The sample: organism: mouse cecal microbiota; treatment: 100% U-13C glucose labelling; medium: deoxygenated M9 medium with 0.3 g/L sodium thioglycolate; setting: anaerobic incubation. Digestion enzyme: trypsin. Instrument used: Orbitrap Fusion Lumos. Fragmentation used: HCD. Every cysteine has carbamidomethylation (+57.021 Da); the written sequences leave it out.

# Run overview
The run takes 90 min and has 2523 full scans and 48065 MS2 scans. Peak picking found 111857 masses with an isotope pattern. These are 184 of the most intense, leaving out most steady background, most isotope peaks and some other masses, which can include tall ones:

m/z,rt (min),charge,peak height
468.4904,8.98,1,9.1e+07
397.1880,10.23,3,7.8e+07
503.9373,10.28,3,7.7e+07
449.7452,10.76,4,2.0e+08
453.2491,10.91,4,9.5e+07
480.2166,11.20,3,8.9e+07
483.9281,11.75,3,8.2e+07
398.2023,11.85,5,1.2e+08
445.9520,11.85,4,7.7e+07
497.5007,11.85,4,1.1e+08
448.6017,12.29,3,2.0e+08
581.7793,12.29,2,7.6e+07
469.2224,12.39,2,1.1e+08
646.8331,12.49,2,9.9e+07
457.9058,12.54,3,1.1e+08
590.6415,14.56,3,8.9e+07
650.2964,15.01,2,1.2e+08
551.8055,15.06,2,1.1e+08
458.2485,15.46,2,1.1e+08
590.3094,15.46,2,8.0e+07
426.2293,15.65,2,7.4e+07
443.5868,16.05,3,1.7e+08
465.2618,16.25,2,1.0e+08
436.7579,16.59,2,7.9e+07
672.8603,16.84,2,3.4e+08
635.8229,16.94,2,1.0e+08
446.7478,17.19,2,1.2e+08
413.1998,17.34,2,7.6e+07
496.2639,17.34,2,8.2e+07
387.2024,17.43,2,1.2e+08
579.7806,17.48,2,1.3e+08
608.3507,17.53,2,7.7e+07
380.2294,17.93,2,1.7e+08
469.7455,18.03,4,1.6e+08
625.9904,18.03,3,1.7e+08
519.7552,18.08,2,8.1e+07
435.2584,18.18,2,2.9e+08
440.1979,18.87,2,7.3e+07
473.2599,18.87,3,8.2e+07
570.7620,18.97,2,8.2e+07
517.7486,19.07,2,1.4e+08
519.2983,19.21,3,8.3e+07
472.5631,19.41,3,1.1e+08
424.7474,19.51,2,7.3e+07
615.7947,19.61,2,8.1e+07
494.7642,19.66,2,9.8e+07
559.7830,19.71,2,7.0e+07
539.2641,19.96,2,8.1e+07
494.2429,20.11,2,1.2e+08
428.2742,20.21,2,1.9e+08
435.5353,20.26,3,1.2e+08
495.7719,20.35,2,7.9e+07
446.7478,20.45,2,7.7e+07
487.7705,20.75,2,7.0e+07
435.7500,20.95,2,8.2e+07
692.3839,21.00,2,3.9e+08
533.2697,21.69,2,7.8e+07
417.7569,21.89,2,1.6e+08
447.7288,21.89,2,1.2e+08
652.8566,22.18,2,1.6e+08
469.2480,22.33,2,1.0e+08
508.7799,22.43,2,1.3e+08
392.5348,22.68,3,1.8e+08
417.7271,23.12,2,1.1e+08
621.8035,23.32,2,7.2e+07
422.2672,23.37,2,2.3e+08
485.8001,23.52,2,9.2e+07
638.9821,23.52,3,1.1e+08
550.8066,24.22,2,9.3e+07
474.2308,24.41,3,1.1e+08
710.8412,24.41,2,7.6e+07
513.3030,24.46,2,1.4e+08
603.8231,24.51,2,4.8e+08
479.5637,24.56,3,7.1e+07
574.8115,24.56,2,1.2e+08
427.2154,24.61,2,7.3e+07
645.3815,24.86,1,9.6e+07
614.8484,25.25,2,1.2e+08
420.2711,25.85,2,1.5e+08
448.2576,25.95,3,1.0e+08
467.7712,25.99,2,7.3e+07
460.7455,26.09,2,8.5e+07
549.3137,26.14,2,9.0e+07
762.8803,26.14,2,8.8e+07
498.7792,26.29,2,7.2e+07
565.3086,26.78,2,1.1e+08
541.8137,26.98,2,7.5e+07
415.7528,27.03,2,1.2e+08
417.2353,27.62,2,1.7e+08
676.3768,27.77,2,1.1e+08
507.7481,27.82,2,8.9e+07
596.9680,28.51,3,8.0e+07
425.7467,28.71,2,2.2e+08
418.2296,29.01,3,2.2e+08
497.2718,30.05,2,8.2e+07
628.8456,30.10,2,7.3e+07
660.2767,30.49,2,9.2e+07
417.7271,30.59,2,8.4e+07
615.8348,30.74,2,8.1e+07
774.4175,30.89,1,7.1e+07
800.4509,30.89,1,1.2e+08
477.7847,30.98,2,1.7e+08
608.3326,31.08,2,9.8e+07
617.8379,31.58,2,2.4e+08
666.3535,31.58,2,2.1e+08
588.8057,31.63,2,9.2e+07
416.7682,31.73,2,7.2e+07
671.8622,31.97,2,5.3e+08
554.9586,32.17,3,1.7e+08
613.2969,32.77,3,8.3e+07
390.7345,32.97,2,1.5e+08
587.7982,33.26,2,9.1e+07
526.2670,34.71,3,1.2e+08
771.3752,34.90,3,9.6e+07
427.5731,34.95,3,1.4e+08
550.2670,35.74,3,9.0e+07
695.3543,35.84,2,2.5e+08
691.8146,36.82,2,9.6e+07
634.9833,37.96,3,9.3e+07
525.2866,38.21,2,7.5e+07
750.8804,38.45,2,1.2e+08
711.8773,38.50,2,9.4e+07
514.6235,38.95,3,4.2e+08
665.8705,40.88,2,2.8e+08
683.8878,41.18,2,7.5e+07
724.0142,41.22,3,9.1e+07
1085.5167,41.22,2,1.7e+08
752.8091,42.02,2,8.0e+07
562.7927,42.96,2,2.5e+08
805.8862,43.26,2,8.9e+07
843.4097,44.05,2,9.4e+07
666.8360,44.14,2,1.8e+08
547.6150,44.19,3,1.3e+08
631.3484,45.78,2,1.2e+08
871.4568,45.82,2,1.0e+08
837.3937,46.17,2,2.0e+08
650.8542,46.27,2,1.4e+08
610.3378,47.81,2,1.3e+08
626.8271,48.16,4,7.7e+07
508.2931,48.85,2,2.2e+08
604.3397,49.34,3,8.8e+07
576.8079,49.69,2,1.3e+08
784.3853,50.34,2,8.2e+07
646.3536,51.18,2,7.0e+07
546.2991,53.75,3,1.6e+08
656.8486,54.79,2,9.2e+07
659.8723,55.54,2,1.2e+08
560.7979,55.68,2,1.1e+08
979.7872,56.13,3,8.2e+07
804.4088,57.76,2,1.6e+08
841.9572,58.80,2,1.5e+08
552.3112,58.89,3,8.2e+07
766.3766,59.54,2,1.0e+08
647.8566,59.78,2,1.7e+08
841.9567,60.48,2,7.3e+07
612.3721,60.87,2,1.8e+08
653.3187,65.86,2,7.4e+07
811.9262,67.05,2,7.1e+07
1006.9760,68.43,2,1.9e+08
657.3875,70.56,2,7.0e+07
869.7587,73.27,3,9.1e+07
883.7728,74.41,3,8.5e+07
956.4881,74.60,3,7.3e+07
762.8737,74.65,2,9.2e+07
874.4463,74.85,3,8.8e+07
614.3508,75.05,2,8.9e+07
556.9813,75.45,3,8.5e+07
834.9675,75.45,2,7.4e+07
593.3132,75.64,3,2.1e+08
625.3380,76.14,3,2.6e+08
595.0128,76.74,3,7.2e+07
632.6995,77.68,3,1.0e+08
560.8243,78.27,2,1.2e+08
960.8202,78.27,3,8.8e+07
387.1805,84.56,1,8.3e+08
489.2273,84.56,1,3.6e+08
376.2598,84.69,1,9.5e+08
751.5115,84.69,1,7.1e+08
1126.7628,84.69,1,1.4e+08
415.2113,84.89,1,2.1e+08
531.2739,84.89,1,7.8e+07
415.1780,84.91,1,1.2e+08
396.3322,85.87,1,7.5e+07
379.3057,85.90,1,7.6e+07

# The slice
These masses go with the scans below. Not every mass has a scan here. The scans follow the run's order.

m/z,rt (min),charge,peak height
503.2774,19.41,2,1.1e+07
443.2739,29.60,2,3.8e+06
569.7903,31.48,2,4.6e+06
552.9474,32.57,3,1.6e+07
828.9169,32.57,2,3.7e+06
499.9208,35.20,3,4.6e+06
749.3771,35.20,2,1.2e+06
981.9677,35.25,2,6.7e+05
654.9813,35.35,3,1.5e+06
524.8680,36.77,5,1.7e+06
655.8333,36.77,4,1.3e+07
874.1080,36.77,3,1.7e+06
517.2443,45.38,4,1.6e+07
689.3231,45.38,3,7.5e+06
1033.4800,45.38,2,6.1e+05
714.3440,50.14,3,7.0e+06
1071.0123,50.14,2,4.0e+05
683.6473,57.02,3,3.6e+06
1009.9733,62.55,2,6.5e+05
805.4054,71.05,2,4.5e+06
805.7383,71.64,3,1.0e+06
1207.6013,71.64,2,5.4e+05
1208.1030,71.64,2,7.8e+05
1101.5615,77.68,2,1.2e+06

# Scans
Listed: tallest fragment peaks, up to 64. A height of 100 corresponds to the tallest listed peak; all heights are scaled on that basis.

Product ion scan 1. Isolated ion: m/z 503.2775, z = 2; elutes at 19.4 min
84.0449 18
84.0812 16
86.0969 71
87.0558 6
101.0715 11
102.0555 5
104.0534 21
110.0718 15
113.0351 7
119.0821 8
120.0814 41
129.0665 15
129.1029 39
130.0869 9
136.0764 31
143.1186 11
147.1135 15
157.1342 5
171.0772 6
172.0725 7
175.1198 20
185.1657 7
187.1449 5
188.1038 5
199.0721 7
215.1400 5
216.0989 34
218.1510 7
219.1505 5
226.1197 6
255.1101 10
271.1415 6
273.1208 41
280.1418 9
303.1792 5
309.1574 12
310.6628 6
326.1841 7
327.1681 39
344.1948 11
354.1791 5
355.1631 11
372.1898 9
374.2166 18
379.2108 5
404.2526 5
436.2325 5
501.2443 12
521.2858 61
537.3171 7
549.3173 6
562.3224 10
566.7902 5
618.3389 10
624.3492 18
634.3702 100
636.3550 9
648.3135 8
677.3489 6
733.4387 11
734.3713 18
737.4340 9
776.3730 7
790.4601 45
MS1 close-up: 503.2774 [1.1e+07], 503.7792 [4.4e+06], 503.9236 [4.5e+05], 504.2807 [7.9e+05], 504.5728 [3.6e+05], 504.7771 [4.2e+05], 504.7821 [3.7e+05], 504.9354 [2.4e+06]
Peptide matches:
1) TNGVIFAQR, probability 99%
Fragment annotation: {"634.3702": "y5", "86.0969": "immonium L/I", "521.2858": "y4", "790.4601": "y7", "273.1208": "b3", "120.0814": "immonium F", "216.0989": "b2", "175.1198": "y1", "374.2166": "y3", "84.0449": "immonium Q-NH3", "355.1631": "b4-NH3", "733.4387": "y6", "344.1948": "a4", "101.0715": "immonium Q", "255.1101": "b3-H2O", "372.1898": "b4", "199.0721": "b2-NH3", "172.0725": "NG internal", "271.1415": "NGV internal", "87.0558": "immonium N", "354.1791": "b4-H2O", "303.1792": "y2", "188.1038": "a2"}

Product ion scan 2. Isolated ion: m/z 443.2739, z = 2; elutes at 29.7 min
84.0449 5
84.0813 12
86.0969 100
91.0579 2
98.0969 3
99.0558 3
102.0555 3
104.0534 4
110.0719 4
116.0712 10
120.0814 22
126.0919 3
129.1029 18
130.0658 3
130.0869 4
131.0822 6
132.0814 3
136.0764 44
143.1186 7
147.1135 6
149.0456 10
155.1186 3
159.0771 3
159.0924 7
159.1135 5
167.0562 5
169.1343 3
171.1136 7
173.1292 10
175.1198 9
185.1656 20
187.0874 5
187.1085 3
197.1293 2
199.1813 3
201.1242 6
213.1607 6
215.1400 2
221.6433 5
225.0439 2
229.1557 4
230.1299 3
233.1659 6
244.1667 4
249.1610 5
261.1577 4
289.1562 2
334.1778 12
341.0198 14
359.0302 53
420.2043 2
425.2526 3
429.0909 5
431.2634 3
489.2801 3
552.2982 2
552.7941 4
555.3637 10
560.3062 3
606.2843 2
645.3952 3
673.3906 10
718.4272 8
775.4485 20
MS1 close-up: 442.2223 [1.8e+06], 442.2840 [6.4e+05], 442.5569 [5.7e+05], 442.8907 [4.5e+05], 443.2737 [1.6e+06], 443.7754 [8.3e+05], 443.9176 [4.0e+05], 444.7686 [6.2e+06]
Peptide matches:
1) IVLEGLGGK, probability 99%
Fragment annotation: {"86.0969": "immonium L/I", "185.1656": "a2", "129.1029": "y1-H2O", "84.0813": "immonium K-NH3", "673.3906": "y7", "147.1135": "y1", "213.1607": "b2", "84.0449": "immonium E-H2O", "130.0869": "y1-NH3", "261.1577": "y3", "431.2634": "y5", "560.3062": "y6", "102.0555": "immonium E", "187.1085": "y2-NH3"}

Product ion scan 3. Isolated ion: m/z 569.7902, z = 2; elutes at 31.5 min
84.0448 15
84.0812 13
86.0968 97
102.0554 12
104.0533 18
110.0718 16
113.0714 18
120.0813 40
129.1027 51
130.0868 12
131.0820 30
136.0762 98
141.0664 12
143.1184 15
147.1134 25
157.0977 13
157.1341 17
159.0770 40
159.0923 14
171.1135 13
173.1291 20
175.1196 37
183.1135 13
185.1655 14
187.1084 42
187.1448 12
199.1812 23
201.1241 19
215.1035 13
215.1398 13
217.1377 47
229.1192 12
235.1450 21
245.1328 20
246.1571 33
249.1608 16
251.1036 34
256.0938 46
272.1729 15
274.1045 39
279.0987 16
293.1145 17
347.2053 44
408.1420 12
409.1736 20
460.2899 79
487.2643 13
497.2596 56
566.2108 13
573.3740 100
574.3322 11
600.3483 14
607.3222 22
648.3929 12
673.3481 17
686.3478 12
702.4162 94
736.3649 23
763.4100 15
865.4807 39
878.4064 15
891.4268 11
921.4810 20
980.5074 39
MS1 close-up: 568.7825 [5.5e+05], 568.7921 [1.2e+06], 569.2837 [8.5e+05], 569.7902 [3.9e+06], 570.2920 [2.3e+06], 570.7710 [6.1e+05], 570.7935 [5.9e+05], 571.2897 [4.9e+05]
Peptide matches:
1) ASDYEILTAR, probability 99%
Fragment annotation: {"573.3740": "y5", "136.0762": "immonium Y", "86.0968": "immonium L/I", "702.4162": "y6", "460.2899": "y4", "256.0938": "b3-H2O", "347.2053": "y3", "159.0770": "b2", "980.5074": "y8", "274.1045": "b3", "865.4807": "y7", "175.1196": "y1", "251.1036": "DY-CO internal", "246.1571": "y2", "131.0820": "a2", "293.1145": "YE internal", "279.0987": "DY internal", "84.0448": "immonium E-H2O", "566.2108": "b5", "215.1398": "LT internal", "408.1420": "DYE internal", "141.0664": "b2-H2O", "187.1448": "LT-CO internal", "102.0554": "immonium E"}
Further peaks fit a co-eluting peptide: DVSAYINPTR (2+, m/z 568.29): b2 215.1035, y4 487.2643, y5 600.3483, y6 763.4100, y8 921.4810

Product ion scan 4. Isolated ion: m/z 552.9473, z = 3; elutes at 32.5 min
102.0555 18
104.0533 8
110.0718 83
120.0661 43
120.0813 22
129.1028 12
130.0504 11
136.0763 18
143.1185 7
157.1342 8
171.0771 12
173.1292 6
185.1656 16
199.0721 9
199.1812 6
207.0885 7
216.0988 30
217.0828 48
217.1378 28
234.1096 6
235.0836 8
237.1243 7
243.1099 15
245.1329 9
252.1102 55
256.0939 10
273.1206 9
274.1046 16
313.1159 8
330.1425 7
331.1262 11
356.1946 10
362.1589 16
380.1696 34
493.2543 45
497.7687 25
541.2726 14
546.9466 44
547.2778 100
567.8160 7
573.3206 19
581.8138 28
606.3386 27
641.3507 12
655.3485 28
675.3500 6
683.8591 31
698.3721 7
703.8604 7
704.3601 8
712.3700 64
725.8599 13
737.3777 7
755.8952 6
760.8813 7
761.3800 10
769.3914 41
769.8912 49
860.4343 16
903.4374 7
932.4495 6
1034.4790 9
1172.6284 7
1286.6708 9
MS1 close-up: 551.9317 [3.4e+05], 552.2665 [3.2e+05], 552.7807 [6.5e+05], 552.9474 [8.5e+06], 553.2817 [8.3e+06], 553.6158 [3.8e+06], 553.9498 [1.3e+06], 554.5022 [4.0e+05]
Peptide matches:
1) HNQLLMTRPAFGGNT, probability 99%
Fragment annotation: {"547.2778": "prec-NH3 3+", "110.0718": "immonium H", "712.3700": "b13 2+", "252.1102": "b2", "769.8912": "b14 2+ isotope", "217.0828": "y2-NH3", "493.2543": "b4", "546.9466": "prec-H2O 3+", "120.0661": "y1", "769.3914": "b14 2+", "380.1696": "b3", "683.8591": "b12 2+", "216.0988": "y2-H2O", "655.3485": "b11 2+", "217.1378": "LM-CO internal", "581.8138": "b10 2+", "606.3386": "b5", "497.7687": "b8 2+", "120.0813": "immonium F", "102.0555": "y1-H2O", "274.1046": "y3-NH3", "362.1589": "b3-H2O", "243.1099": "NQ internal", "331.1262": "y4-NH3", "761.3800": "b14-NH3 2+ isotope", "356.1946": "NQL internal", "245.1329": "LM internal", "273.1206": "y3-H2O", "1034.4790": "y10-NH3", "104.0533": "immonium M", "704.3601": "b13-NH3 2+ isotope", "235.0836": "b2-NH3", "703.8604": "b13-NH3 2+", "737.3777": "b6", "330.1425": "y4-H2O", "760.8813": "b14-NH3 2+", "903.4374": "y9-NH3", "234.1096": "y2", "675.3500": "b12-NH3 2+"}

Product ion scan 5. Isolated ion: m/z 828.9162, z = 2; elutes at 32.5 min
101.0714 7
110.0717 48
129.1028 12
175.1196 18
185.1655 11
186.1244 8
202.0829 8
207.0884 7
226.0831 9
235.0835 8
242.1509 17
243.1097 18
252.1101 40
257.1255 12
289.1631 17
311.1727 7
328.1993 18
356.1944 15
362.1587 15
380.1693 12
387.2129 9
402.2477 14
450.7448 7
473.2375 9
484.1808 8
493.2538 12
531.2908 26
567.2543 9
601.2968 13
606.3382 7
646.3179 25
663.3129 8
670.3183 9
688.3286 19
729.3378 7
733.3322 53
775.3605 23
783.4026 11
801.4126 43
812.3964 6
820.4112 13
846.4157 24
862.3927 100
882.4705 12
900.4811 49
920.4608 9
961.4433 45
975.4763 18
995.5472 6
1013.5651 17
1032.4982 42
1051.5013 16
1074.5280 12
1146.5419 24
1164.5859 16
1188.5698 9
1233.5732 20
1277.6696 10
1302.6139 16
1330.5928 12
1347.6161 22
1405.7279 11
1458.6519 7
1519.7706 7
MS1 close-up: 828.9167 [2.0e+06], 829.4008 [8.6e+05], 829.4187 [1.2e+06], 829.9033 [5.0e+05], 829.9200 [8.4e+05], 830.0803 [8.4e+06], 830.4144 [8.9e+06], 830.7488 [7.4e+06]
The same neutral mass as scan 4, at another charge and at about the same time. The peaks in common include scan 4's b2, b3, b4 and b5.
Peptide matches:
1) HNQLLMTRPAFGGNT, probability 99%
Fragment annotation: {"110.0717": "immonium H", "252.1101": "b2", "1051.5013": "y10", "1164.5859": "y11", "362.1587": "b3-H2O", "356.1944": "NQL internal", "820.4112": "prec-NH3 2+", "493.2538": "b4", "380.1693": "b3", "1405.7279": "y13", "1277.6696": "y12", "920.4608": "y9", "663.3129": "y7", "235.0835": "b2-NH3", "101.0714": "immonium Q", "606.3382": "b5", "1519.7706": "y14"}

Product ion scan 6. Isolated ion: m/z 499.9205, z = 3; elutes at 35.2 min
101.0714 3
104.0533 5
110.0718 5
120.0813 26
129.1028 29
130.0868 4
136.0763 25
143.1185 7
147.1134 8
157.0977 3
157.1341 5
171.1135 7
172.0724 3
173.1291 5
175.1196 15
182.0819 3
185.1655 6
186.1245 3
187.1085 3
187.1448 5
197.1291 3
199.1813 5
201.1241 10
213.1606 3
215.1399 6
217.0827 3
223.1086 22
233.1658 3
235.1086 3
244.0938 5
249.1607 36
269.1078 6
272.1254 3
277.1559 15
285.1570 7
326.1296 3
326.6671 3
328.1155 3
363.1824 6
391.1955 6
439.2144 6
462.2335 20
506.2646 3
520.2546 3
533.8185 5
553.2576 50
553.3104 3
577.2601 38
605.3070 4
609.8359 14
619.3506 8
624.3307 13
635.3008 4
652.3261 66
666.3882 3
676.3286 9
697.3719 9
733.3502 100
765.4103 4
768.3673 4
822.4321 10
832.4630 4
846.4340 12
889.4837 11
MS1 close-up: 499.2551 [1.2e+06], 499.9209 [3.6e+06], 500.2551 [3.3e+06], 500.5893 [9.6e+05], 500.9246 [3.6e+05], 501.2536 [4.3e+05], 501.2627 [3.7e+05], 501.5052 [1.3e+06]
Peptide matches:
1) HMGLNVIGVDASER, probability 99%
Fragment annotation: {"733.3502": "y7", "652.3261": "b6", "553.2576": "b5", "577.2601": "y5", "129.1028": "GV-CO internal", "223.1086": "y4-NH3 2+", "462.2335": "y4", "175.1196": "y1", "624.3307": "a6", "846.4340": "y8", "822.4321": "b8", "676.3286": "y6", "171.1135": "GL internal", "143.1185": "GL-CO internal", "285.1570": "GLN internal", "185.1655": "VI-CO internal", "439.2144": "b4", "391.1955": "y3", "269.1078": "b2", "110.0718": "immonium H", "104.0533": "immonium M", "765.4103": "b7", "635.3008": "b6-NH3", "272.1254": "GVD internal", "213.1606": "VI internal", "326.1296": "b3", "157.0977": "GV internal", "326.6671": "b6 2+", "217.0827": "SE internal"}

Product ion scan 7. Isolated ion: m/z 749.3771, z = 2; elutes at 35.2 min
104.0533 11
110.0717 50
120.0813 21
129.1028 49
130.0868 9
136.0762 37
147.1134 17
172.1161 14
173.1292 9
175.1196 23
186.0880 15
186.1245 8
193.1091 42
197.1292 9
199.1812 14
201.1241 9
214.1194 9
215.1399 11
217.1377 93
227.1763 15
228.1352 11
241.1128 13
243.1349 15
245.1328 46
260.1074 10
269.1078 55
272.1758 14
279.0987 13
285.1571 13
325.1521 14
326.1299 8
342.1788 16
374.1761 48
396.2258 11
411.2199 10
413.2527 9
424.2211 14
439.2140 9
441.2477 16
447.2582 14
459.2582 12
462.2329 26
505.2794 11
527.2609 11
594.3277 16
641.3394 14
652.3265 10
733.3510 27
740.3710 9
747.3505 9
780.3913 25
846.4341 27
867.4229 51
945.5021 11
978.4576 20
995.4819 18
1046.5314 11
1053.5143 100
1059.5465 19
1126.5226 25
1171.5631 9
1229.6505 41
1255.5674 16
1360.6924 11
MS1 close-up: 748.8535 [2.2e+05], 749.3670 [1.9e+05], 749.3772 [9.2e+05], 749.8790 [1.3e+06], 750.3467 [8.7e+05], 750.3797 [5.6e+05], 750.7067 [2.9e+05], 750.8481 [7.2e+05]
The same neutral mass as scan 6, in a different charge state and at about the same time. Recurring here: scan 6's b2, b3, b4, b6, y1, y4, y7 and y8.
Peptide matches:
1) HMGLNVIGVDASER, probability 99%
Fragment annotation: {"269.1078": "b2", "110.0717": "immonium H", "1229.6505": "y12", "733.3510": "y7", "846.4341": "y8", "462.2329": "y4", "175.1196": "y1", "1059.5465": "y10", "241.1128": "a2", "285.1571": "GLN internal", "945.5021": "y9", "104.0533": "immonium M", "1360.6924": "y13", "411.2199": "a4", "652.3265": "b6", "740.3710": "prec-H2O 2+", "439.2140": "b4", "326.1299": "b3"}

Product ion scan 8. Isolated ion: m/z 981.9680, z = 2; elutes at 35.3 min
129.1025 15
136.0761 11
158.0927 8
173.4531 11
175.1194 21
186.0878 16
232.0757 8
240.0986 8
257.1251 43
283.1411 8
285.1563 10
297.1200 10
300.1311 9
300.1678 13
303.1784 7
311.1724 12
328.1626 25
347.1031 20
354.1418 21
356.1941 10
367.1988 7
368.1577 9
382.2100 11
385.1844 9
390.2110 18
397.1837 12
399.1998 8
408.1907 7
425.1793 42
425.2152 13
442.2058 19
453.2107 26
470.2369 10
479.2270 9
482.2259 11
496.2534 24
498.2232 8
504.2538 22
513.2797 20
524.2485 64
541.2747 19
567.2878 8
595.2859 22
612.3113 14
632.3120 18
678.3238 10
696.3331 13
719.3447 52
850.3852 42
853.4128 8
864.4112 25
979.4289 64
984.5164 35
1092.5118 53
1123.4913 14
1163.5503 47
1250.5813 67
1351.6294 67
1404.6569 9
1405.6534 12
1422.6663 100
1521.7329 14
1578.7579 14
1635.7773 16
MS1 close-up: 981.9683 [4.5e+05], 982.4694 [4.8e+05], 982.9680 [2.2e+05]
Peptide matches:
1) AANAGGVATSALEM(ox)QQNASR, probability 99%
Fragment annotation: {"1422.6663": "y13", "1250.5813": "y11", "1351.6294": "y12", "979.4289": "y8", "524.2485": "b7-NH3", "1092.5118": "y9", "1163.5503": "y10", "257.1251": "b3", "850.3852": "y7", "425.1793": "b6-NH3", "984.5164": "b12", "328.1626": "b4", "595.2859": "b8-NH3", "175.1194": "y1", "513.2797": "a7", "541.2747": "b7", "442.2058": "b6", "1635.7773": "y16", "186.0878": "AN internal", "1521.7329": "y14", "612.3113": "b8", "1578.7579": "y15", "696.3331": "b9-NH3", "300.1678": "a4", "1405.6534": "y13-NH3", "285.1563": "AGGV internal", "1404.6569": "y13-H2O", "300.1311": "NAGG internal", "385.1844": "b5", "368.1577": "b5-NH3", "158.0927": "y1-NH3", "240.0986": "b3-NH3", "853.4128": "b11-H2O"}

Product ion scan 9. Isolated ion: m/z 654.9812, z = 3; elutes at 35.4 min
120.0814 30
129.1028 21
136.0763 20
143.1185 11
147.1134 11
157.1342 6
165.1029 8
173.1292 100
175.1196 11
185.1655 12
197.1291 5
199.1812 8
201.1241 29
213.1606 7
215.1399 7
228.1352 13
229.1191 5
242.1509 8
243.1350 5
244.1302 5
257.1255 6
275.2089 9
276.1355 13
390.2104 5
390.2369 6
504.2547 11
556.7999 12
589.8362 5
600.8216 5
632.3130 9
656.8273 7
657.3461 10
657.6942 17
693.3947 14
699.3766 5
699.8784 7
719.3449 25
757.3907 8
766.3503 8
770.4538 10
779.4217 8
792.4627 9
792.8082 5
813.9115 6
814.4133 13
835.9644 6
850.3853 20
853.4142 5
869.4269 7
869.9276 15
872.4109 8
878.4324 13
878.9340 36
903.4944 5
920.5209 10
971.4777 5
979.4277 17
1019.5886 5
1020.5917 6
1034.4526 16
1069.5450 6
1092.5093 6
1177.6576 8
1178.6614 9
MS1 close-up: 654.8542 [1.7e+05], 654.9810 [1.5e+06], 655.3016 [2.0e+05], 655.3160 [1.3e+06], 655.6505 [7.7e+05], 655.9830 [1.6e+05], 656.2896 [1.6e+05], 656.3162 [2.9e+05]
Same neutral mass as scan 8, in a different charge state and at about the same time. Recurring here: that scan's b3, y1, y7, y8 and y9.
Peptide matches:
1) AANAGGVATSALEM(ox)QQNASR, probability 90%
Fragment annotation: {"850.3853": "y7", "979.4277": "y8", "175.1196": "y1", "257.1255": "b3", "1092.5093": "y9", "853.4142": "b11-H2O"}

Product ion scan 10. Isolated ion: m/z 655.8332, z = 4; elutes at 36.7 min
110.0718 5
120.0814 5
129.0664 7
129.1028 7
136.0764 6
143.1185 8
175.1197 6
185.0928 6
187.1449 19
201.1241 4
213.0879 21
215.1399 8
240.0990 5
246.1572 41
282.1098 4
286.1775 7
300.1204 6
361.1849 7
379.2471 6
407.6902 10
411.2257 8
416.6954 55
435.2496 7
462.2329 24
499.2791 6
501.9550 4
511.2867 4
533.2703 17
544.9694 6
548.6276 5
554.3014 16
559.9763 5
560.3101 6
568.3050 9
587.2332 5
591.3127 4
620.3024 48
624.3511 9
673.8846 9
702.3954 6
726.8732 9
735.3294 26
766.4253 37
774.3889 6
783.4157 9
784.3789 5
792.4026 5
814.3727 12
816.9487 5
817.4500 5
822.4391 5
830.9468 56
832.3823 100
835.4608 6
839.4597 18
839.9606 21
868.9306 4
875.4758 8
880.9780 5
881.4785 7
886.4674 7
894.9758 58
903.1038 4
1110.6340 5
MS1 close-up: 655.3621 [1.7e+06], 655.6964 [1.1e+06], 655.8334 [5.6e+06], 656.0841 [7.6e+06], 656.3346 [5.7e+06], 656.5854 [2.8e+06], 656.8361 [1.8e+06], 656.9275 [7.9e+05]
Peptide matches:
1) KLHFETLQLHVGQEQPDSATDAR, probability 99%
Fragment annotation: {"832.3823": "y8", "894.9758": "b15 2+", "830.9468": "b14 2+", "416.6954": "y8 2+", "620.3024": "y6", "246.1572": "y2", "766.4253": "b13 2+", "735.3294": "y7", "462.2329": "y4", "213.0879": "PD internal", "187.1449": "TL-CO internal", "533.2703": "y5", "554.3014": "b14 3+", "814.3727": "y8-H2O", "407.6902": "y8-H2O 2+", "673.8846": "b11 2+", "624.3511": "b10 2+", "215.1399": "TL internal", "361.1849": "y3", "886.4674": "b15-NH3 2+", "435.2496": "b7 2+", "300.1204": "PDS internal", "185.0928": "PD-CO internal", "499.2791": "b8 2+", "379.2471": "b3", "175.1197": "y1", "702.3954": "b12 2+", "587.2332": "PDSATD internal", "110.0718": "immonium H", "822.4391": "b14-NH3 2+", "1110.6340": "b9", "792.4026": "b21 3+", "120.0814": "immonium F", "511.2867": "b13 3+", "282.1098": "PDS-H2O internal"}

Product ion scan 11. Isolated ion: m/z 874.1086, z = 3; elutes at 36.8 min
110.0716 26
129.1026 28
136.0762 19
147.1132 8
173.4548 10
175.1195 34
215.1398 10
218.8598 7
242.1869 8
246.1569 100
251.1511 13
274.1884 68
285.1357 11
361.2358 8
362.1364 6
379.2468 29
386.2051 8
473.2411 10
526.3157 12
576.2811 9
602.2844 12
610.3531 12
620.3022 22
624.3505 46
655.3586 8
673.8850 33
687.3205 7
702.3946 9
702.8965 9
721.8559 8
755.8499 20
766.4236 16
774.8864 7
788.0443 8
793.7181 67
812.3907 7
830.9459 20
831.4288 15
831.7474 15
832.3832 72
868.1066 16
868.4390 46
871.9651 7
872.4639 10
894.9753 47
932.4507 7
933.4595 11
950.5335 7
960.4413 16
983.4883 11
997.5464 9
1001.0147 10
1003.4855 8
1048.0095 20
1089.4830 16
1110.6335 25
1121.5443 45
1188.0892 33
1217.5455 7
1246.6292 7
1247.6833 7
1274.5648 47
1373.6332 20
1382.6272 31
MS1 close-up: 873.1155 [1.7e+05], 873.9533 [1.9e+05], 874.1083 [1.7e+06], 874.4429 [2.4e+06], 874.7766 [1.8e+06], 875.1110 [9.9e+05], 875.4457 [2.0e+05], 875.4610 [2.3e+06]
The same neutral mass as scan 10, at another charge and at about the same time. Recurring here: scan 10's b12 2+, b13 2+, b14 2+, b15 2+, y1, y2, y6 and y8.
Peptide matches:
1) KLHFETLQLHVGQEQPDSATDAR, probability 99%
Fragment annotation: {"246.1569": "y2", "832.3832": "y8", "793.7181": "y21 3+", "1274.5648": "y12", "894.9753": "b15 2+", "624.3505": "b10 2+", "868.4390": "prec-NH3 3+", "1121.5443": "y20 2+", "175.1195": "y1", "673.8850": "b11 2+", "1188.0892": "b21 2+", "379.2468": "b3", "110.0716": "immonium H", "1110.6335": "b9", "620.3022": "y6", "1048.0095": "y19 2+", "755.8499": "y14 2+", "1373.6332": "y13", "830.9459": "b14 2+", "868.1066": "prec-H2O 3+", "766.4236": "b13 2+", "960.4413": "y9", "1089.4830": "y10", "251.1511": "LH internal", "526.3157": "b4", "285.1357": "HF internal", "983.4883": "y18 2+", "1001.0147": "b17 2+", "215.1398": "TL internal", "702.8965": "b12 2+ isotope", "997.5464": "b8", "702.3946": "b12 2+", "361.2358": "b3-H2O", "242.1869": "b2", "655.3586": "b5", "1217.5455": "y11", "812.3907": "y15 2+", "687.3205": "y13 2+", "1247.6833": "b10"}

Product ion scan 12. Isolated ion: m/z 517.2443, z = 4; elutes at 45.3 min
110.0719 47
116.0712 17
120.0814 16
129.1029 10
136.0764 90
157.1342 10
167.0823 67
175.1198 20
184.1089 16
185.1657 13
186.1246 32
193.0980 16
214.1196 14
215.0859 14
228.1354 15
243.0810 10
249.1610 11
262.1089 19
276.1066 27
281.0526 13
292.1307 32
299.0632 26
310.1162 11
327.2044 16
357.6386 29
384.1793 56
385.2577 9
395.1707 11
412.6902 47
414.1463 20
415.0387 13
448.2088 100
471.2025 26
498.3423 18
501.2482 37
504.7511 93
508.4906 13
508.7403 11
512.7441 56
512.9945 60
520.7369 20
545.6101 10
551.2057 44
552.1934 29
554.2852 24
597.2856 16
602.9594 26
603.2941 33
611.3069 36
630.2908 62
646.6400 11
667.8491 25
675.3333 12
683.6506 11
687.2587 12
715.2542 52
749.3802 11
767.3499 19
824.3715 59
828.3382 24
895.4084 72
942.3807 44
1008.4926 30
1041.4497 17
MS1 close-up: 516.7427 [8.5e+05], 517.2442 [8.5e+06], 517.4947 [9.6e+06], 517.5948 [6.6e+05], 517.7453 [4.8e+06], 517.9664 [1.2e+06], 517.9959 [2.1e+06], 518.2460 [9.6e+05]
Peptide matches:
1) QMGDHYLNVLAGHEYYR, probability 99%
Fragment annotation: {"448.2088": "y7 2+", "504.7511": "y8 2+", "136.0764": "immonium Y", "895.4084": "y7", "630.2908": "y4", "512.9945": "prec-NH3 4+", "824.3715": "y6", "512.7441": "prec-H2O 4+", "384.1793": "y5 2+", "715.2542": "b6-NH3", "110.0719": "immonium H", "412.6902": "y6 2+", "551.2057": "b5-H2O", "942.3807": "b8-NH3", "501.2482": "y3", "611.3069": "y10 2+", "603.2941": "y15 3+ isotope", "186.1246": "NV-CO internal", "1008.4926": "y8", "357.6386": "b6-H2O 2+", "552.1934": "b5-NH3", "276.1066": "b5-H2O 2+", "602.9594": "y15 3+", "471.2025": "b8-H2O 2+", "667.8491": "y11 2+", "554.2852": "y9 2+", "828.3382": "b7-NH3", "175.1198": "y1", "520.7369": "b9-H2O 2+", "414.1463": "b4-H2O", "767.3499": "y5", "1041.4497": "b9-NH3", "327.2044": "LNV internal", "228.1354": "LN internal", "214.1196": "NV internal", "310.1162": "GDH internal", "749.3802": "y12 2+", "646.6400": "y16 3+", "395.1707": "AGHE internal", "545.6101": "y13 3+", "243.0810": "b2-NH3"}

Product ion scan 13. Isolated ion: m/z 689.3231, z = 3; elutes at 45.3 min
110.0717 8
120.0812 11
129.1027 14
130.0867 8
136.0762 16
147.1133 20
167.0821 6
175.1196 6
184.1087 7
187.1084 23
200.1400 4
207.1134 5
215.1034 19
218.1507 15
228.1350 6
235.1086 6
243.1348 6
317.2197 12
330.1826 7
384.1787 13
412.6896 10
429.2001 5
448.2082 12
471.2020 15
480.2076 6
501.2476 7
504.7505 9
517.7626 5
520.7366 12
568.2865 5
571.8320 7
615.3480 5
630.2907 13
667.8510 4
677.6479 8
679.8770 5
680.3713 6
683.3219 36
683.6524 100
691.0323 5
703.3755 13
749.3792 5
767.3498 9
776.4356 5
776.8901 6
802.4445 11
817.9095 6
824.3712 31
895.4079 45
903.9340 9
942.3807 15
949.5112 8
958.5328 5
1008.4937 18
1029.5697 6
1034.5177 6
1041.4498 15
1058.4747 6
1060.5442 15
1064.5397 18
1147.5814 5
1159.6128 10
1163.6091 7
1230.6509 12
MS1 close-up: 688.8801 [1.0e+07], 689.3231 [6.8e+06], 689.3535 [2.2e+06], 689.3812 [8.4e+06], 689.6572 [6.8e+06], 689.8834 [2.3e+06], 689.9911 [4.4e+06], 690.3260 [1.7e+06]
The same neutral mass as scan 12, in a different charge state and at about the same time. Shared peaks include scan 12's y6, y6 2+, y7, y7 2+, y8, y8 2+, y11 2+ and y12 2+.
Peptide matches:
1) QMGDHYLNVLAGHEYYR, probability 99%
Fragment annotation: {"683.6524": "prec-NH3 3+", "895.4079": "y7", "683.3219": "prec-H2O 3+", "824.3712": "y6", "1008.4937": "y8", "136.0762": "immonium Y", "1041.4498": "b9-NH3", "942.3807": "b8-NH3", "471.2020": "b8-H2O 2+", "384.1787": "y5 2+", "630.2907": "y4", "448.2082": "y7 2+", "520.7366": "b9-H2O 2+", "412.6896": "y6 2+", "767.3498": "y5", "903.9340": "y15 2+", "504.7505": "y8 2+", "110.0717": "immonium H", "501.2476": "y3", "175.1196": "y1", "817.9095": "y13 2+", "228.1350": "LN internal", "480.2076": "b8 2+", "1058.4747": "b9", "749.3792": "y12 2+", "200.1400": "LN-CO internal", "667.8510": "y11 2+"}
Further peaks fit a co-eluting peptide: FSLAQIREDVAK (2+, m/z 688.88): y1 147.1133, y2 218.1507, b2 235.1086, y3 317.2197, y8 958.5328, y9 1029.5697, b9 1060.5442, b10 1159.6128, b11 1230.6509

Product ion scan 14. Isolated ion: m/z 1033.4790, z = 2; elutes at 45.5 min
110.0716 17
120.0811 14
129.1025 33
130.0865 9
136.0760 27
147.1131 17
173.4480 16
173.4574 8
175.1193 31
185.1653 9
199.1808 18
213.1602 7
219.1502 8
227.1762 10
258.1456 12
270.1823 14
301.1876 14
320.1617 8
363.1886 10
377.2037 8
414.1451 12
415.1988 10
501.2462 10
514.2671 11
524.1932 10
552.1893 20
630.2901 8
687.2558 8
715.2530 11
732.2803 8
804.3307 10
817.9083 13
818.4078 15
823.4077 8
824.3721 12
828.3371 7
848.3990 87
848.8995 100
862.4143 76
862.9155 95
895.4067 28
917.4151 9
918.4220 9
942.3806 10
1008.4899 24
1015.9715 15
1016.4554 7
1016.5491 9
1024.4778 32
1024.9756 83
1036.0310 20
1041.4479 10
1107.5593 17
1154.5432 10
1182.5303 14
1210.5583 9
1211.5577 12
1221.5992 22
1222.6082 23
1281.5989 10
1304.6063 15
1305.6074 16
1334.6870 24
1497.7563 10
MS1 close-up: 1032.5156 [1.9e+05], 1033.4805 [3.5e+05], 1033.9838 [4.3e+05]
Same neutral mass as scan 13, in a different charge state and at about the same time. Shared peaks include that scan's y1, y3, y4, y6, y7, y8 and y13 2+.
Peptide matches:
1) QMGDHYLNVLAGHEYYR, probability 99%
Fragment annotation: {"1024.9756": "prec-NH3 2+", "1024.4778": "prec-H2O 2+", "175.1193": "y1", "895.4067": "y7", "136.0760": "immonium Y", "1008.4899": "y8", "1334.6870": "y11", "1222.6082": "y10 isotope", "1221.5992": "y10", "552.1893": "b5-NH3", "1107.5593": "y9", "110.0716": "immonium H", "818.4078": "y13 2+ isotope", "817.9083": "y13 2+", "824.3721": "y6", "414.1451": "b4-H2O", "715.2530": "b6-NH3", "942.3806": "b8-NH3", "1497.7563": "y12", "1281.5989": "b12-H2O", "1041.4479": "b9-NH3", "501.2462": "y3", "630.2901": "y4", "732.2803": "b6", "828.3371": "b7-NH3"}

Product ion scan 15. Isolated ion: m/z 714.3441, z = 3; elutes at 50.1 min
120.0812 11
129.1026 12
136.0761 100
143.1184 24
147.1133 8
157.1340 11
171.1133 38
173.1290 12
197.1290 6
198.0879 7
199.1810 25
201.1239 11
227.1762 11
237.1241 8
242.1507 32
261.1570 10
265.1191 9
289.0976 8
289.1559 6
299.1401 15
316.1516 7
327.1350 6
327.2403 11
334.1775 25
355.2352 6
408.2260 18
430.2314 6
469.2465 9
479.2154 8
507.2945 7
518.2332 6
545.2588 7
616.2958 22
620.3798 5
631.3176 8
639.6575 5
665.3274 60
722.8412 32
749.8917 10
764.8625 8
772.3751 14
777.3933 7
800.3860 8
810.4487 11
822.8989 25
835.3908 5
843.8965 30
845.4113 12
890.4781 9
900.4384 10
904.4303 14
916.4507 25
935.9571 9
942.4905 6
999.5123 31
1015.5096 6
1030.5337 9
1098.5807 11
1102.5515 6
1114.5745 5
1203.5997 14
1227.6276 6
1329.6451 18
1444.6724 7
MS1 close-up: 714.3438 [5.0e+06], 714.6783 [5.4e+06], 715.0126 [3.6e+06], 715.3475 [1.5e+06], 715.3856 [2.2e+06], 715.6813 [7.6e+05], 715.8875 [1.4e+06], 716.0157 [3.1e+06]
Peptide matches:
1) LGYYTVDPDSSEGHLVFNK, probability 99%
Fragment annotation: {"136.0761": "immonium Y", "665.3274": "y12 2+", "171.1133": "b2", "722.8412": "y13 2+", "334.1775": "b3", "822.8989": "y15 2+", "143.1184": "a2", "408.2260": "y3", "1329.6451": "y12", "299.1401": "YY-CO internal", "904.4303": "y16 2+", "772.3751": "y14 2+", "173.1290": "TV-CO internal", "129.1026": "y1-H2O", "201.1239": "TV internal", "120.0812": "immonium F", "261.1570": "y2", "265.1191": "YT internal", "1030.5337": "y9", "479.2154": "YTVD internal", "237.1241": "YT-CO internal", "147.1133": "y1", "507.2945": "y4", "316.1516": "TVD internal", "1444.6724": "y13", "327.1350": "YY internal", "620.3798": "y5"}

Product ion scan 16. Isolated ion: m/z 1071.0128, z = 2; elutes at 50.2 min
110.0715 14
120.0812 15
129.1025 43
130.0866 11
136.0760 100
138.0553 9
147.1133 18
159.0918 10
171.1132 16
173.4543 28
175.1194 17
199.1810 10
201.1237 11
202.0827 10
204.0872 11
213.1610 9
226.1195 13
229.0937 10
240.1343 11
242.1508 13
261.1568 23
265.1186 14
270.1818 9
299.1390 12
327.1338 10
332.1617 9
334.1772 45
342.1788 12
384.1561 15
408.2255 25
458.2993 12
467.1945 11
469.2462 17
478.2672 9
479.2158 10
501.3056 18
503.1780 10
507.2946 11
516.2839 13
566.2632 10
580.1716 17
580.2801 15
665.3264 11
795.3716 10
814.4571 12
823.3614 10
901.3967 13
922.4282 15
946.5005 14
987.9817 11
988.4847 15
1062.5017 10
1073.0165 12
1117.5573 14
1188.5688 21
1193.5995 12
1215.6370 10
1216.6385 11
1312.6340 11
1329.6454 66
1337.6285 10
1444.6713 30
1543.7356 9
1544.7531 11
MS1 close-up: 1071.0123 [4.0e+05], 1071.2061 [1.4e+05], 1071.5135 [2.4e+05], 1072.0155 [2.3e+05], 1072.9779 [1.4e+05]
Same neutral mass as scan 15, in a different charge state and at about the same time. Recurring here: scan 15's b3, y1, y2, y3, y4, y12, y12 2+ and y13.
Peptide matches:
1) LGYYTVDPDSSEGHLVFNK, probability 99%
Fragment annotation: {"136.0760": "immonium Y", "1329.6454": "y12", "334.1772": "b3", "129.1025": "y1-H2O", "1444.6713": "y13", "408.2255": "y3", "261.1568": "y2", "147.1133": "y1", "171.1132": "b2", "384.1561": "GYY internal", "120.0812": "immonium F", "580.2801": "b5-H2O", "265.1186": "YT internal", "1117.5573": "y10", "110.0715": "immonium H", "299.1390": "YY-CO internal", "814.4571": "y7", "201.1237": "TV internal", "665.3264": "y12 2+", "130.0866": "y1-NH3", "507.2946": "y4", "1062.5017": "prec-NH3 2+", "479.2158": "YTVD internal", "327.1338": "YY internal", "1543.7356": "y14", "213.1610": "LV internal"}

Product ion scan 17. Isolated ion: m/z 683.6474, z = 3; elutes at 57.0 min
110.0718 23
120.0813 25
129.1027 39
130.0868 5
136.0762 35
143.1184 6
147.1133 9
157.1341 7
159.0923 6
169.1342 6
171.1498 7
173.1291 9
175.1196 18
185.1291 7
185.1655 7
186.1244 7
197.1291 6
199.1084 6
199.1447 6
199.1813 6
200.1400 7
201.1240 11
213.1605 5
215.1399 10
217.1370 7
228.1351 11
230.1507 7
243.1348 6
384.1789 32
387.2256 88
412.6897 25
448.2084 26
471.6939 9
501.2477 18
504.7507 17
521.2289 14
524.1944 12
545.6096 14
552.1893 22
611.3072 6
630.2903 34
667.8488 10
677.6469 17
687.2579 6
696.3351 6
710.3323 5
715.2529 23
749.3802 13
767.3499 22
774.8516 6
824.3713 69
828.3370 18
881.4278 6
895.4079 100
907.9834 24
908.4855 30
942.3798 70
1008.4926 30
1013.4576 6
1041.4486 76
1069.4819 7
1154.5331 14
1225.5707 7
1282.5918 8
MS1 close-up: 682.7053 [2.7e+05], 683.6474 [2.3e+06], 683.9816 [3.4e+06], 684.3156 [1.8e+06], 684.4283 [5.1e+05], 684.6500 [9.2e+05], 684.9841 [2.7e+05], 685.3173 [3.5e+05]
Compared with scan 14, the neutral mass is about 17.02 Da lighter. Recurring here: that scan's y1, y3, y4, y6, y7 and y8. Moved by the same mass: scan 14's b6 to 715.2529.
Peptide matches:
1) (pyro)-QMGDHYLNVLAGHEYYR, probability 99%
Fragment annotation: {"895.4079": "y7", "1041.4486": "b9", "942.3798": "b8", "824.3713": "y6", "136.0762": "immonium Y", "630.2903": "y4", "384.1789": "y5 2+", "1008.4926": "y8", "448.2084": "y7 2+", "412.6897": "y6 2+", "110.0718": "immonium H", "715.2529": "b6", "767.3499": "y5", "552.1893": "b5", "828.3370": "b7", "175.1196": "y1", "501.2477": "y3", "677.6469": "prec-H2O 3+", "504.7507": "y8 2+", "521.2289": "b9 2+", "1154.5331": "b10", "749.3802": "y12 2+", "524.1944": "a5", "228.1351": "LN internal", "667.8488": "y11 2+", "471.6939": "b8 2+", "1282.5918": "b12", "1225.5707": "b11", "157.1341": "LA-CO internal", "185.1655": "VL-CO internal", "185.1291": "LA internal", "200.1400": "LN-CO internal", "774.8516": "b14 2+", "611.3072": "y10 2+", "687.2579": "a6", "1013.4576": "a9", "710.3323": "b13 2+", "213.1605": "VL internal"}

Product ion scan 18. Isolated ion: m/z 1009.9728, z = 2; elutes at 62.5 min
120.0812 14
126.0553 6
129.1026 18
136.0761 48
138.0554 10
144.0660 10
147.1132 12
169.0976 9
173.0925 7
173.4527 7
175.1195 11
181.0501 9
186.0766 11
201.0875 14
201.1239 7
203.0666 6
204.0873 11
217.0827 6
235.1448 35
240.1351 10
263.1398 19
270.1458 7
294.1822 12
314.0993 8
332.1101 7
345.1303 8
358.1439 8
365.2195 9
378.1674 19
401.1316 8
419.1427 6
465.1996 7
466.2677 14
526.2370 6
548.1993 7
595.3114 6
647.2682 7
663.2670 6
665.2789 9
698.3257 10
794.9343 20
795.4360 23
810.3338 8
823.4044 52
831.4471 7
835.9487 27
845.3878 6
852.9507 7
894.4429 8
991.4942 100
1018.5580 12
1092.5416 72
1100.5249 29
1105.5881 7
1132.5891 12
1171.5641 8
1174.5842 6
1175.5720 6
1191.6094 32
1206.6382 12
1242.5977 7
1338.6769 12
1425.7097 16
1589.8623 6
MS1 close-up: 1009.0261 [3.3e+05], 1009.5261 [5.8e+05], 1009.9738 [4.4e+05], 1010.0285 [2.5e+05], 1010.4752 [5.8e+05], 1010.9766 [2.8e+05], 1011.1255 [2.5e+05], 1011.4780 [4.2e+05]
Peptide matches:
1) YVDSESFVTPAPMETAFK, probability 99%
Fragment annotation: {"991.4942": "y9", "1092.5416": "y10", "823.4044": "y7", "136.0761": "immonium Y", "235.1448": "a2", "1191.6094": "y11", "378.1674": "b3", "263.1398": "b2", "129.1026": "y1-H2O", "1425.7097": "y13", "120.0812": "immonium F", "466.2677": "y4", "1338.6769": "y12", "147.1132": "y1", "294.1822": "y2", "365.2195": "y3", "169.0976": "PA internal", "358.1439": "PME internal", "894.4429": "y8", "314.0993": "DSE-H2O internal", "810.3338": "b7-H2O", "173.0925": "TA internal", "270.1458": "TPA internal", "332.1101": "DSE internal", "465.1996": "b4", "201.1239": "VT internal", "1174.5842": "y11-NH3", "217.0827": "SE internal", "203.0666": "DS internal", "526.2370": "PAPME internal", "419.1427": "DSES internal", "595.3114": "y5", "663.2670": "b6-H2O"}
Further peaks fit a co-eluting peptide: AILKDEYGIEPAAAAVAVAAPAAGGAAEAEEK (3+, m/z 1008.86): y12 1100.5249, b10 1132.5891, y13 1171.5641, y14 1242.5977

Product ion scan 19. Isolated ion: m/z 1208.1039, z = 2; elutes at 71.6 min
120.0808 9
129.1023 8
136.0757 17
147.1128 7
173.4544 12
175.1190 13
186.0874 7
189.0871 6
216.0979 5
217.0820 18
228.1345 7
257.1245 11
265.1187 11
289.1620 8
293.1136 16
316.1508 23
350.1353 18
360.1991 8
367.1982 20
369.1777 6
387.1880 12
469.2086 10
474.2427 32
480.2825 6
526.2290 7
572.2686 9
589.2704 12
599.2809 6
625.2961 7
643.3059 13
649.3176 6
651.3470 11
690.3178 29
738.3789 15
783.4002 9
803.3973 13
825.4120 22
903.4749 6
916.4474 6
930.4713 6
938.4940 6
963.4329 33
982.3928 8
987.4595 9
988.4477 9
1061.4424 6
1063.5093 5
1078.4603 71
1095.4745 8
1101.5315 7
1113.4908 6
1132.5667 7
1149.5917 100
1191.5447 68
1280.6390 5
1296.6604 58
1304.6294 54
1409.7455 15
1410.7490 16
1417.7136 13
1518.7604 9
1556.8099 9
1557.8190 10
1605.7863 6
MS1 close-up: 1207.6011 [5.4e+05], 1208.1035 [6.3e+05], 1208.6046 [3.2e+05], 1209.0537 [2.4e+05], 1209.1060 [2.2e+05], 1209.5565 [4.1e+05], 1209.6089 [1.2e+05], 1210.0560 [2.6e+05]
Peptide matches:
1) SEVAGQANTFIFPNLSSGNIGYK isolated at M+1, probability 99%
Fragment annotation: {"1149.5917": "y11", "1296.6604": "y12", "316.1508": "b3", "825.4120": "y8", "367.1982": "y3", "217.0820": "b2", "136.0757": "immonium Y", "1410.7490": "y13 isotope", "738.3789": "y7", "1409.7455": "y13", "643.3059": "b7", "387.1880": "b4", "257.1245": "AGQ internal", "651.3470": "y6", "1557.8190": "y14 isotope", "1556.8099": "y14", "988.4477": "b10-NH3", "572.2686": "b6", "987.4595": "b10-H2O", "120.0808": "immonium F", "129.1023": "y1-H2O", "1132.5667": "y11-NH3", "228.1345": "NL internal", "625.2961": "b7-H2O", "186.0874": "GQ internal", "1101.5315": "b11-NH3", "147.1128": "y1", "480.2825": "y4", "938.4940": "y9", "189.0871": "a2", "369.1777": "b4-H2O", "216.0979": "NT internal"}

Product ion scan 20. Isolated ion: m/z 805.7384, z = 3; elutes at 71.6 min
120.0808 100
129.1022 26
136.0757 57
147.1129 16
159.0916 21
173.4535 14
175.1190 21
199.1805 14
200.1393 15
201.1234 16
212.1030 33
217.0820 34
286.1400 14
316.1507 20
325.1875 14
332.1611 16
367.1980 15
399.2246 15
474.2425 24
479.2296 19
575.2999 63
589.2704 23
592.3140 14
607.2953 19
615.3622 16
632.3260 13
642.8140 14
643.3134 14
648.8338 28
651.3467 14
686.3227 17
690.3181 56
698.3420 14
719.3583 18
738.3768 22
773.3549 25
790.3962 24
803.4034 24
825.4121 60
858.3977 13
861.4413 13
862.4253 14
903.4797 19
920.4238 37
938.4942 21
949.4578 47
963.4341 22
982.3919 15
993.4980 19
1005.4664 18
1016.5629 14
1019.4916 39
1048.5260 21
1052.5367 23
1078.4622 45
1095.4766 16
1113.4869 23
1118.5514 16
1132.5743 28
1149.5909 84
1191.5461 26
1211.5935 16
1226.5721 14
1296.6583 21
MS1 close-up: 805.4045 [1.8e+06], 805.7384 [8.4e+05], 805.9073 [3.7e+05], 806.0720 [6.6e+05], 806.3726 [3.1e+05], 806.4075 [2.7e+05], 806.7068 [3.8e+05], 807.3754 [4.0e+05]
Peptide matches:
1) SEVAGQANTFIFPNLSSGNIGYK isolated at M+1, probability 99%
Fragment annotation: {"120.0808": "immonium F", "1149.5909": "y11", "575.2999": "y11 2+", "825.4121": "y8", "136.0757": "immonium Y", "217.0820": "b2", "212.1030": "PN internal", "1132.5743": "y11-NH3", "648.8338": "y12 2+", "129.1022": "y1-H2O", "1052.5367": "y10", "738.3768": "y7", "938.4942": "y9", "1296.6583": "y12", "316.1507": "b3", "1005.4664": "b10", "147.1129": "y1", "201.1234": "LS internal", "1118.5514": "b11", "367.1980": "y3", "651.3467": "y6", "325.1875": "PNL internal", "858.3977": "b9"}

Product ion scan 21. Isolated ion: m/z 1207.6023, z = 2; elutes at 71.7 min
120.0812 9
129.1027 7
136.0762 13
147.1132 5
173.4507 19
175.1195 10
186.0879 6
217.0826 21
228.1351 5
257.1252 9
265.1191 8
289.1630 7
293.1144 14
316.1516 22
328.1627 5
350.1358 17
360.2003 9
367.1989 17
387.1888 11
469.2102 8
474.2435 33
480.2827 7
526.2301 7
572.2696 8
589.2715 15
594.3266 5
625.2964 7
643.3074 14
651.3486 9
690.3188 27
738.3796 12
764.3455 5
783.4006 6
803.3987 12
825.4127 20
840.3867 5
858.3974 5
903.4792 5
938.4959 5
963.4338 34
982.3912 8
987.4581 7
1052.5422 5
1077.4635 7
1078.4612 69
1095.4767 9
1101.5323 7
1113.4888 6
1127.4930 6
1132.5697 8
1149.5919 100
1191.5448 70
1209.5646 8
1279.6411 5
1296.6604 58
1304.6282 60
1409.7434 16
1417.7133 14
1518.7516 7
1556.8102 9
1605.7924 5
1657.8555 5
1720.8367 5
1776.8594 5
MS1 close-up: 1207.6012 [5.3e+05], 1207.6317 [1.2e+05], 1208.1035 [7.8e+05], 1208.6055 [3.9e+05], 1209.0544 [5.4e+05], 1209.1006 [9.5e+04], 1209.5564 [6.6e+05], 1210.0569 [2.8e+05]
Peptide matches:
1) SEVAGQANTFIFPNLSSGNIGYK, probability 99%
Fragment annotation: {"1149.5919": "y11", "1296.6604": "y12", "316.1516": "b3", "217.0826": "b2", "825.4127": "y8", "367.1989": "y3", "1409.7434": "y13", "643.3074": "b7", "136.0762": "immonium Y", "738.3796": "y7", "387.1888": "b4", "120.0812": "immonium F", "257.1252": "AGQ internal", "651.3486": "y6", "1556.8102": "y14", "1132.5697": "y11-NH3", "572.2696": "b6", "987.4581": "b10-H2O", "625.2964": "b7-H2O", "1101.5323": "b11-NH3", "480.2827": "y4", "129.1027": "y1-H2O", "186.0879": "GQ internal", "1052.5422": "y10", "147.1132": "y1", "938.4959": "y9", "228.1351": "NL internal", "328.1627": "AGQA internal", "840.3867": "b9-H2O", "594.3266": "y5", "858.3974": "b9", "1657.8555": "y15", "1279.6411": "y12-NH3"}

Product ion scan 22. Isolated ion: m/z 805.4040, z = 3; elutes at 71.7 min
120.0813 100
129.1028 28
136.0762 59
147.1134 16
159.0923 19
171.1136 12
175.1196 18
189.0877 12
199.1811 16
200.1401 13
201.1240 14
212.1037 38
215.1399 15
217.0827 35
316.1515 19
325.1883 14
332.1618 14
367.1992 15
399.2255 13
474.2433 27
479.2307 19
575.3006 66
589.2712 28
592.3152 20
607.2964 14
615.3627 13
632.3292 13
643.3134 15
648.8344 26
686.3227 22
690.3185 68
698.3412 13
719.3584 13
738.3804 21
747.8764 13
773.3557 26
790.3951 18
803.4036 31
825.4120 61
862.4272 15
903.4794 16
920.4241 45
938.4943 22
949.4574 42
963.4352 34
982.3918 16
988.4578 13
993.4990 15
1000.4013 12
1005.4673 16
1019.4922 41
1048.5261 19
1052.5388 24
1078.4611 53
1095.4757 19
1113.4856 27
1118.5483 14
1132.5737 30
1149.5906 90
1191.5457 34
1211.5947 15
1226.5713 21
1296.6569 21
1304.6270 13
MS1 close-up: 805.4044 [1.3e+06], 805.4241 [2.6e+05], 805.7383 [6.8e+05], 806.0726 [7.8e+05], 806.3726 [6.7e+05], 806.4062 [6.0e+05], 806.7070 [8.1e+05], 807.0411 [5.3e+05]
The same neutral mass as scan 21, at another charge and at about the same time. The peaks in common include scan 21's y1, y3, y7, y8, y9, y10, y11 and y12.
Peptide matches:
1) SEVAGQANTFIFPNLSSGNIGYK, probability 99%
Fragment annotation: {"120.0813": "immonium F", "1149.5906": "y11", "575.3006": "y11 2+", "825.4120": "y8", "136.0762": "immonium Y", "217.0827": "b2", "1132.5737": "y11-NH3", "129.1028": "y1-H2O", "648.8344": "y12 2+", "1052.5388": "y10", "938.4943": "y9", "738.3804": "y7", "1296.6569": "y12", "316.1515": "b3", "147.1134": "y1", "1005.4673": "b10", "367.1992": "y3", "1118.5483": "b11", "325.1883": "PNL internal", "189.0877": "a2"}

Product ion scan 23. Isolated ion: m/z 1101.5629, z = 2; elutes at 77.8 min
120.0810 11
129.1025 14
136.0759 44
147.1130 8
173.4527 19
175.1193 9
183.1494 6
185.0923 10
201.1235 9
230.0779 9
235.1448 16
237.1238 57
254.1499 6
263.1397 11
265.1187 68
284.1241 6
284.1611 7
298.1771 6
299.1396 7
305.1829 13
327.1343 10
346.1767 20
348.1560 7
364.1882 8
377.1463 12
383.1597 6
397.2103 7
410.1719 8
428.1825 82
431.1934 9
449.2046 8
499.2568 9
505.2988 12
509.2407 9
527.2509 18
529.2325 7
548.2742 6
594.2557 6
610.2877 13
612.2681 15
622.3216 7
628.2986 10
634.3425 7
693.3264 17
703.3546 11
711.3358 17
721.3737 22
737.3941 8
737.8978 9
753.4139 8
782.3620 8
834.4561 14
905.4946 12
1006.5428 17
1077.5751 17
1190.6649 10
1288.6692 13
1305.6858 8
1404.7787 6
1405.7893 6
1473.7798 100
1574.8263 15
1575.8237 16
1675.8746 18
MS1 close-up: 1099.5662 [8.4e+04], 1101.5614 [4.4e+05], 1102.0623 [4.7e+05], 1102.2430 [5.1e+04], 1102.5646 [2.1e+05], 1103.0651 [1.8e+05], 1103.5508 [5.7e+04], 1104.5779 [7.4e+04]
Peptide matches:
1) TYYVTTPADLATALSESIASK, probability 99%
Fragment annotation: {"1473.7798": "y15", "428.1825": "b3", "265.1187": "b2", "237.1238": "a2", "136.0759": "immonium Y", "721.3737": "y7", "346.1767": "YVT-H2O internal", "527.2509": "b4", "1675.8746": "y17", "711.3358": "b6-H2O", "1006.5428": "y10", "1077.5751": "y11", "1575.8237": "y16 isotope", "235.1448": "YV-CO internal", "1574.8263": "y16", "834.4561": "y8", "129.1025": "y1-H2O", "305.1829": "y3", "1288.6692": "y13-NH3", "610.2877": "b5-H2O", "505.2988": "y5", "905.4946": "y9", "263.1397": "YV internal", "1190.6649": "y12", "327.1343": "YY internal", "628.2986": "b5", "509.2407": "b4-H2O", "201.1235": "VT internal", "499.2568": "a4", "737.8978": "y15 2+ isotope", "1305.6858": "y13", "364.1882": "YVT internal", "147.1130": "y1", "737.3941": "y15 2+", "410.1719": "b3-H2O", "634.3425": "y6", "299.1396": "YY-CO internal", "397.2103": "PADL internal", "284.1241": "PAD internal"}

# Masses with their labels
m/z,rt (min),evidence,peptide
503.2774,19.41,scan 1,TNGVIFAQR
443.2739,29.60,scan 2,IVLEGLGGK
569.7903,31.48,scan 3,ASDYEILTAR
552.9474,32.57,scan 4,HNQLLMTRPAFGGNT
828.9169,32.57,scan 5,HNQLLMTRPAFGGNT
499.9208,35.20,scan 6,HMGLNVIGVDASER
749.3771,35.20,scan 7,HMGLNVIGVDASER
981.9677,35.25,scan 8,AANAGGVATSALEM(ox)QQNASR
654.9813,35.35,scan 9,AANAGGVATSALEM(ox)QQNASR
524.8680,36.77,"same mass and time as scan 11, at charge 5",KLHFETLQLHVGQEQPDSATDAR
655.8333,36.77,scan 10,KLHFETLQLHVGQEQPDSATDAR
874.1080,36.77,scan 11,KLHFETLQLHVGQEQPDSATDAR
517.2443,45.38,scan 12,QMGDHYLNVLAGHEYYR
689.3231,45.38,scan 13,QMGDHYLNVLAGHEYYR
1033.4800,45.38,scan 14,QMGDHYLNVLAGHEYYR
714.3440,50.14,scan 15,LGYYTVDPDSSEGHLVFNK
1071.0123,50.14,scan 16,LGYYTVDPDSSEGHLVFNK
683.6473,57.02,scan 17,(pyro)-QMGDHYLNVLAGHEYYR
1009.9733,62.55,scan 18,YVDSESFVTPAPMETAFK
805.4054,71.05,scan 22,SEVAGQANTFIFPNLSSGNIGYK
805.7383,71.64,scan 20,SEVAGQANTFIFPNLSSGNIGYK isolated at M+1
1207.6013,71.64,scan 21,SEVAGQANTFIFPNLSSGNIGYK
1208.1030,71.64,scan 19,SEVAGQANTFIFPNLSSGNIGYK isolated at M+1
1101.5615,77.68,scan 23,TYYVTTPADLATALSESIASK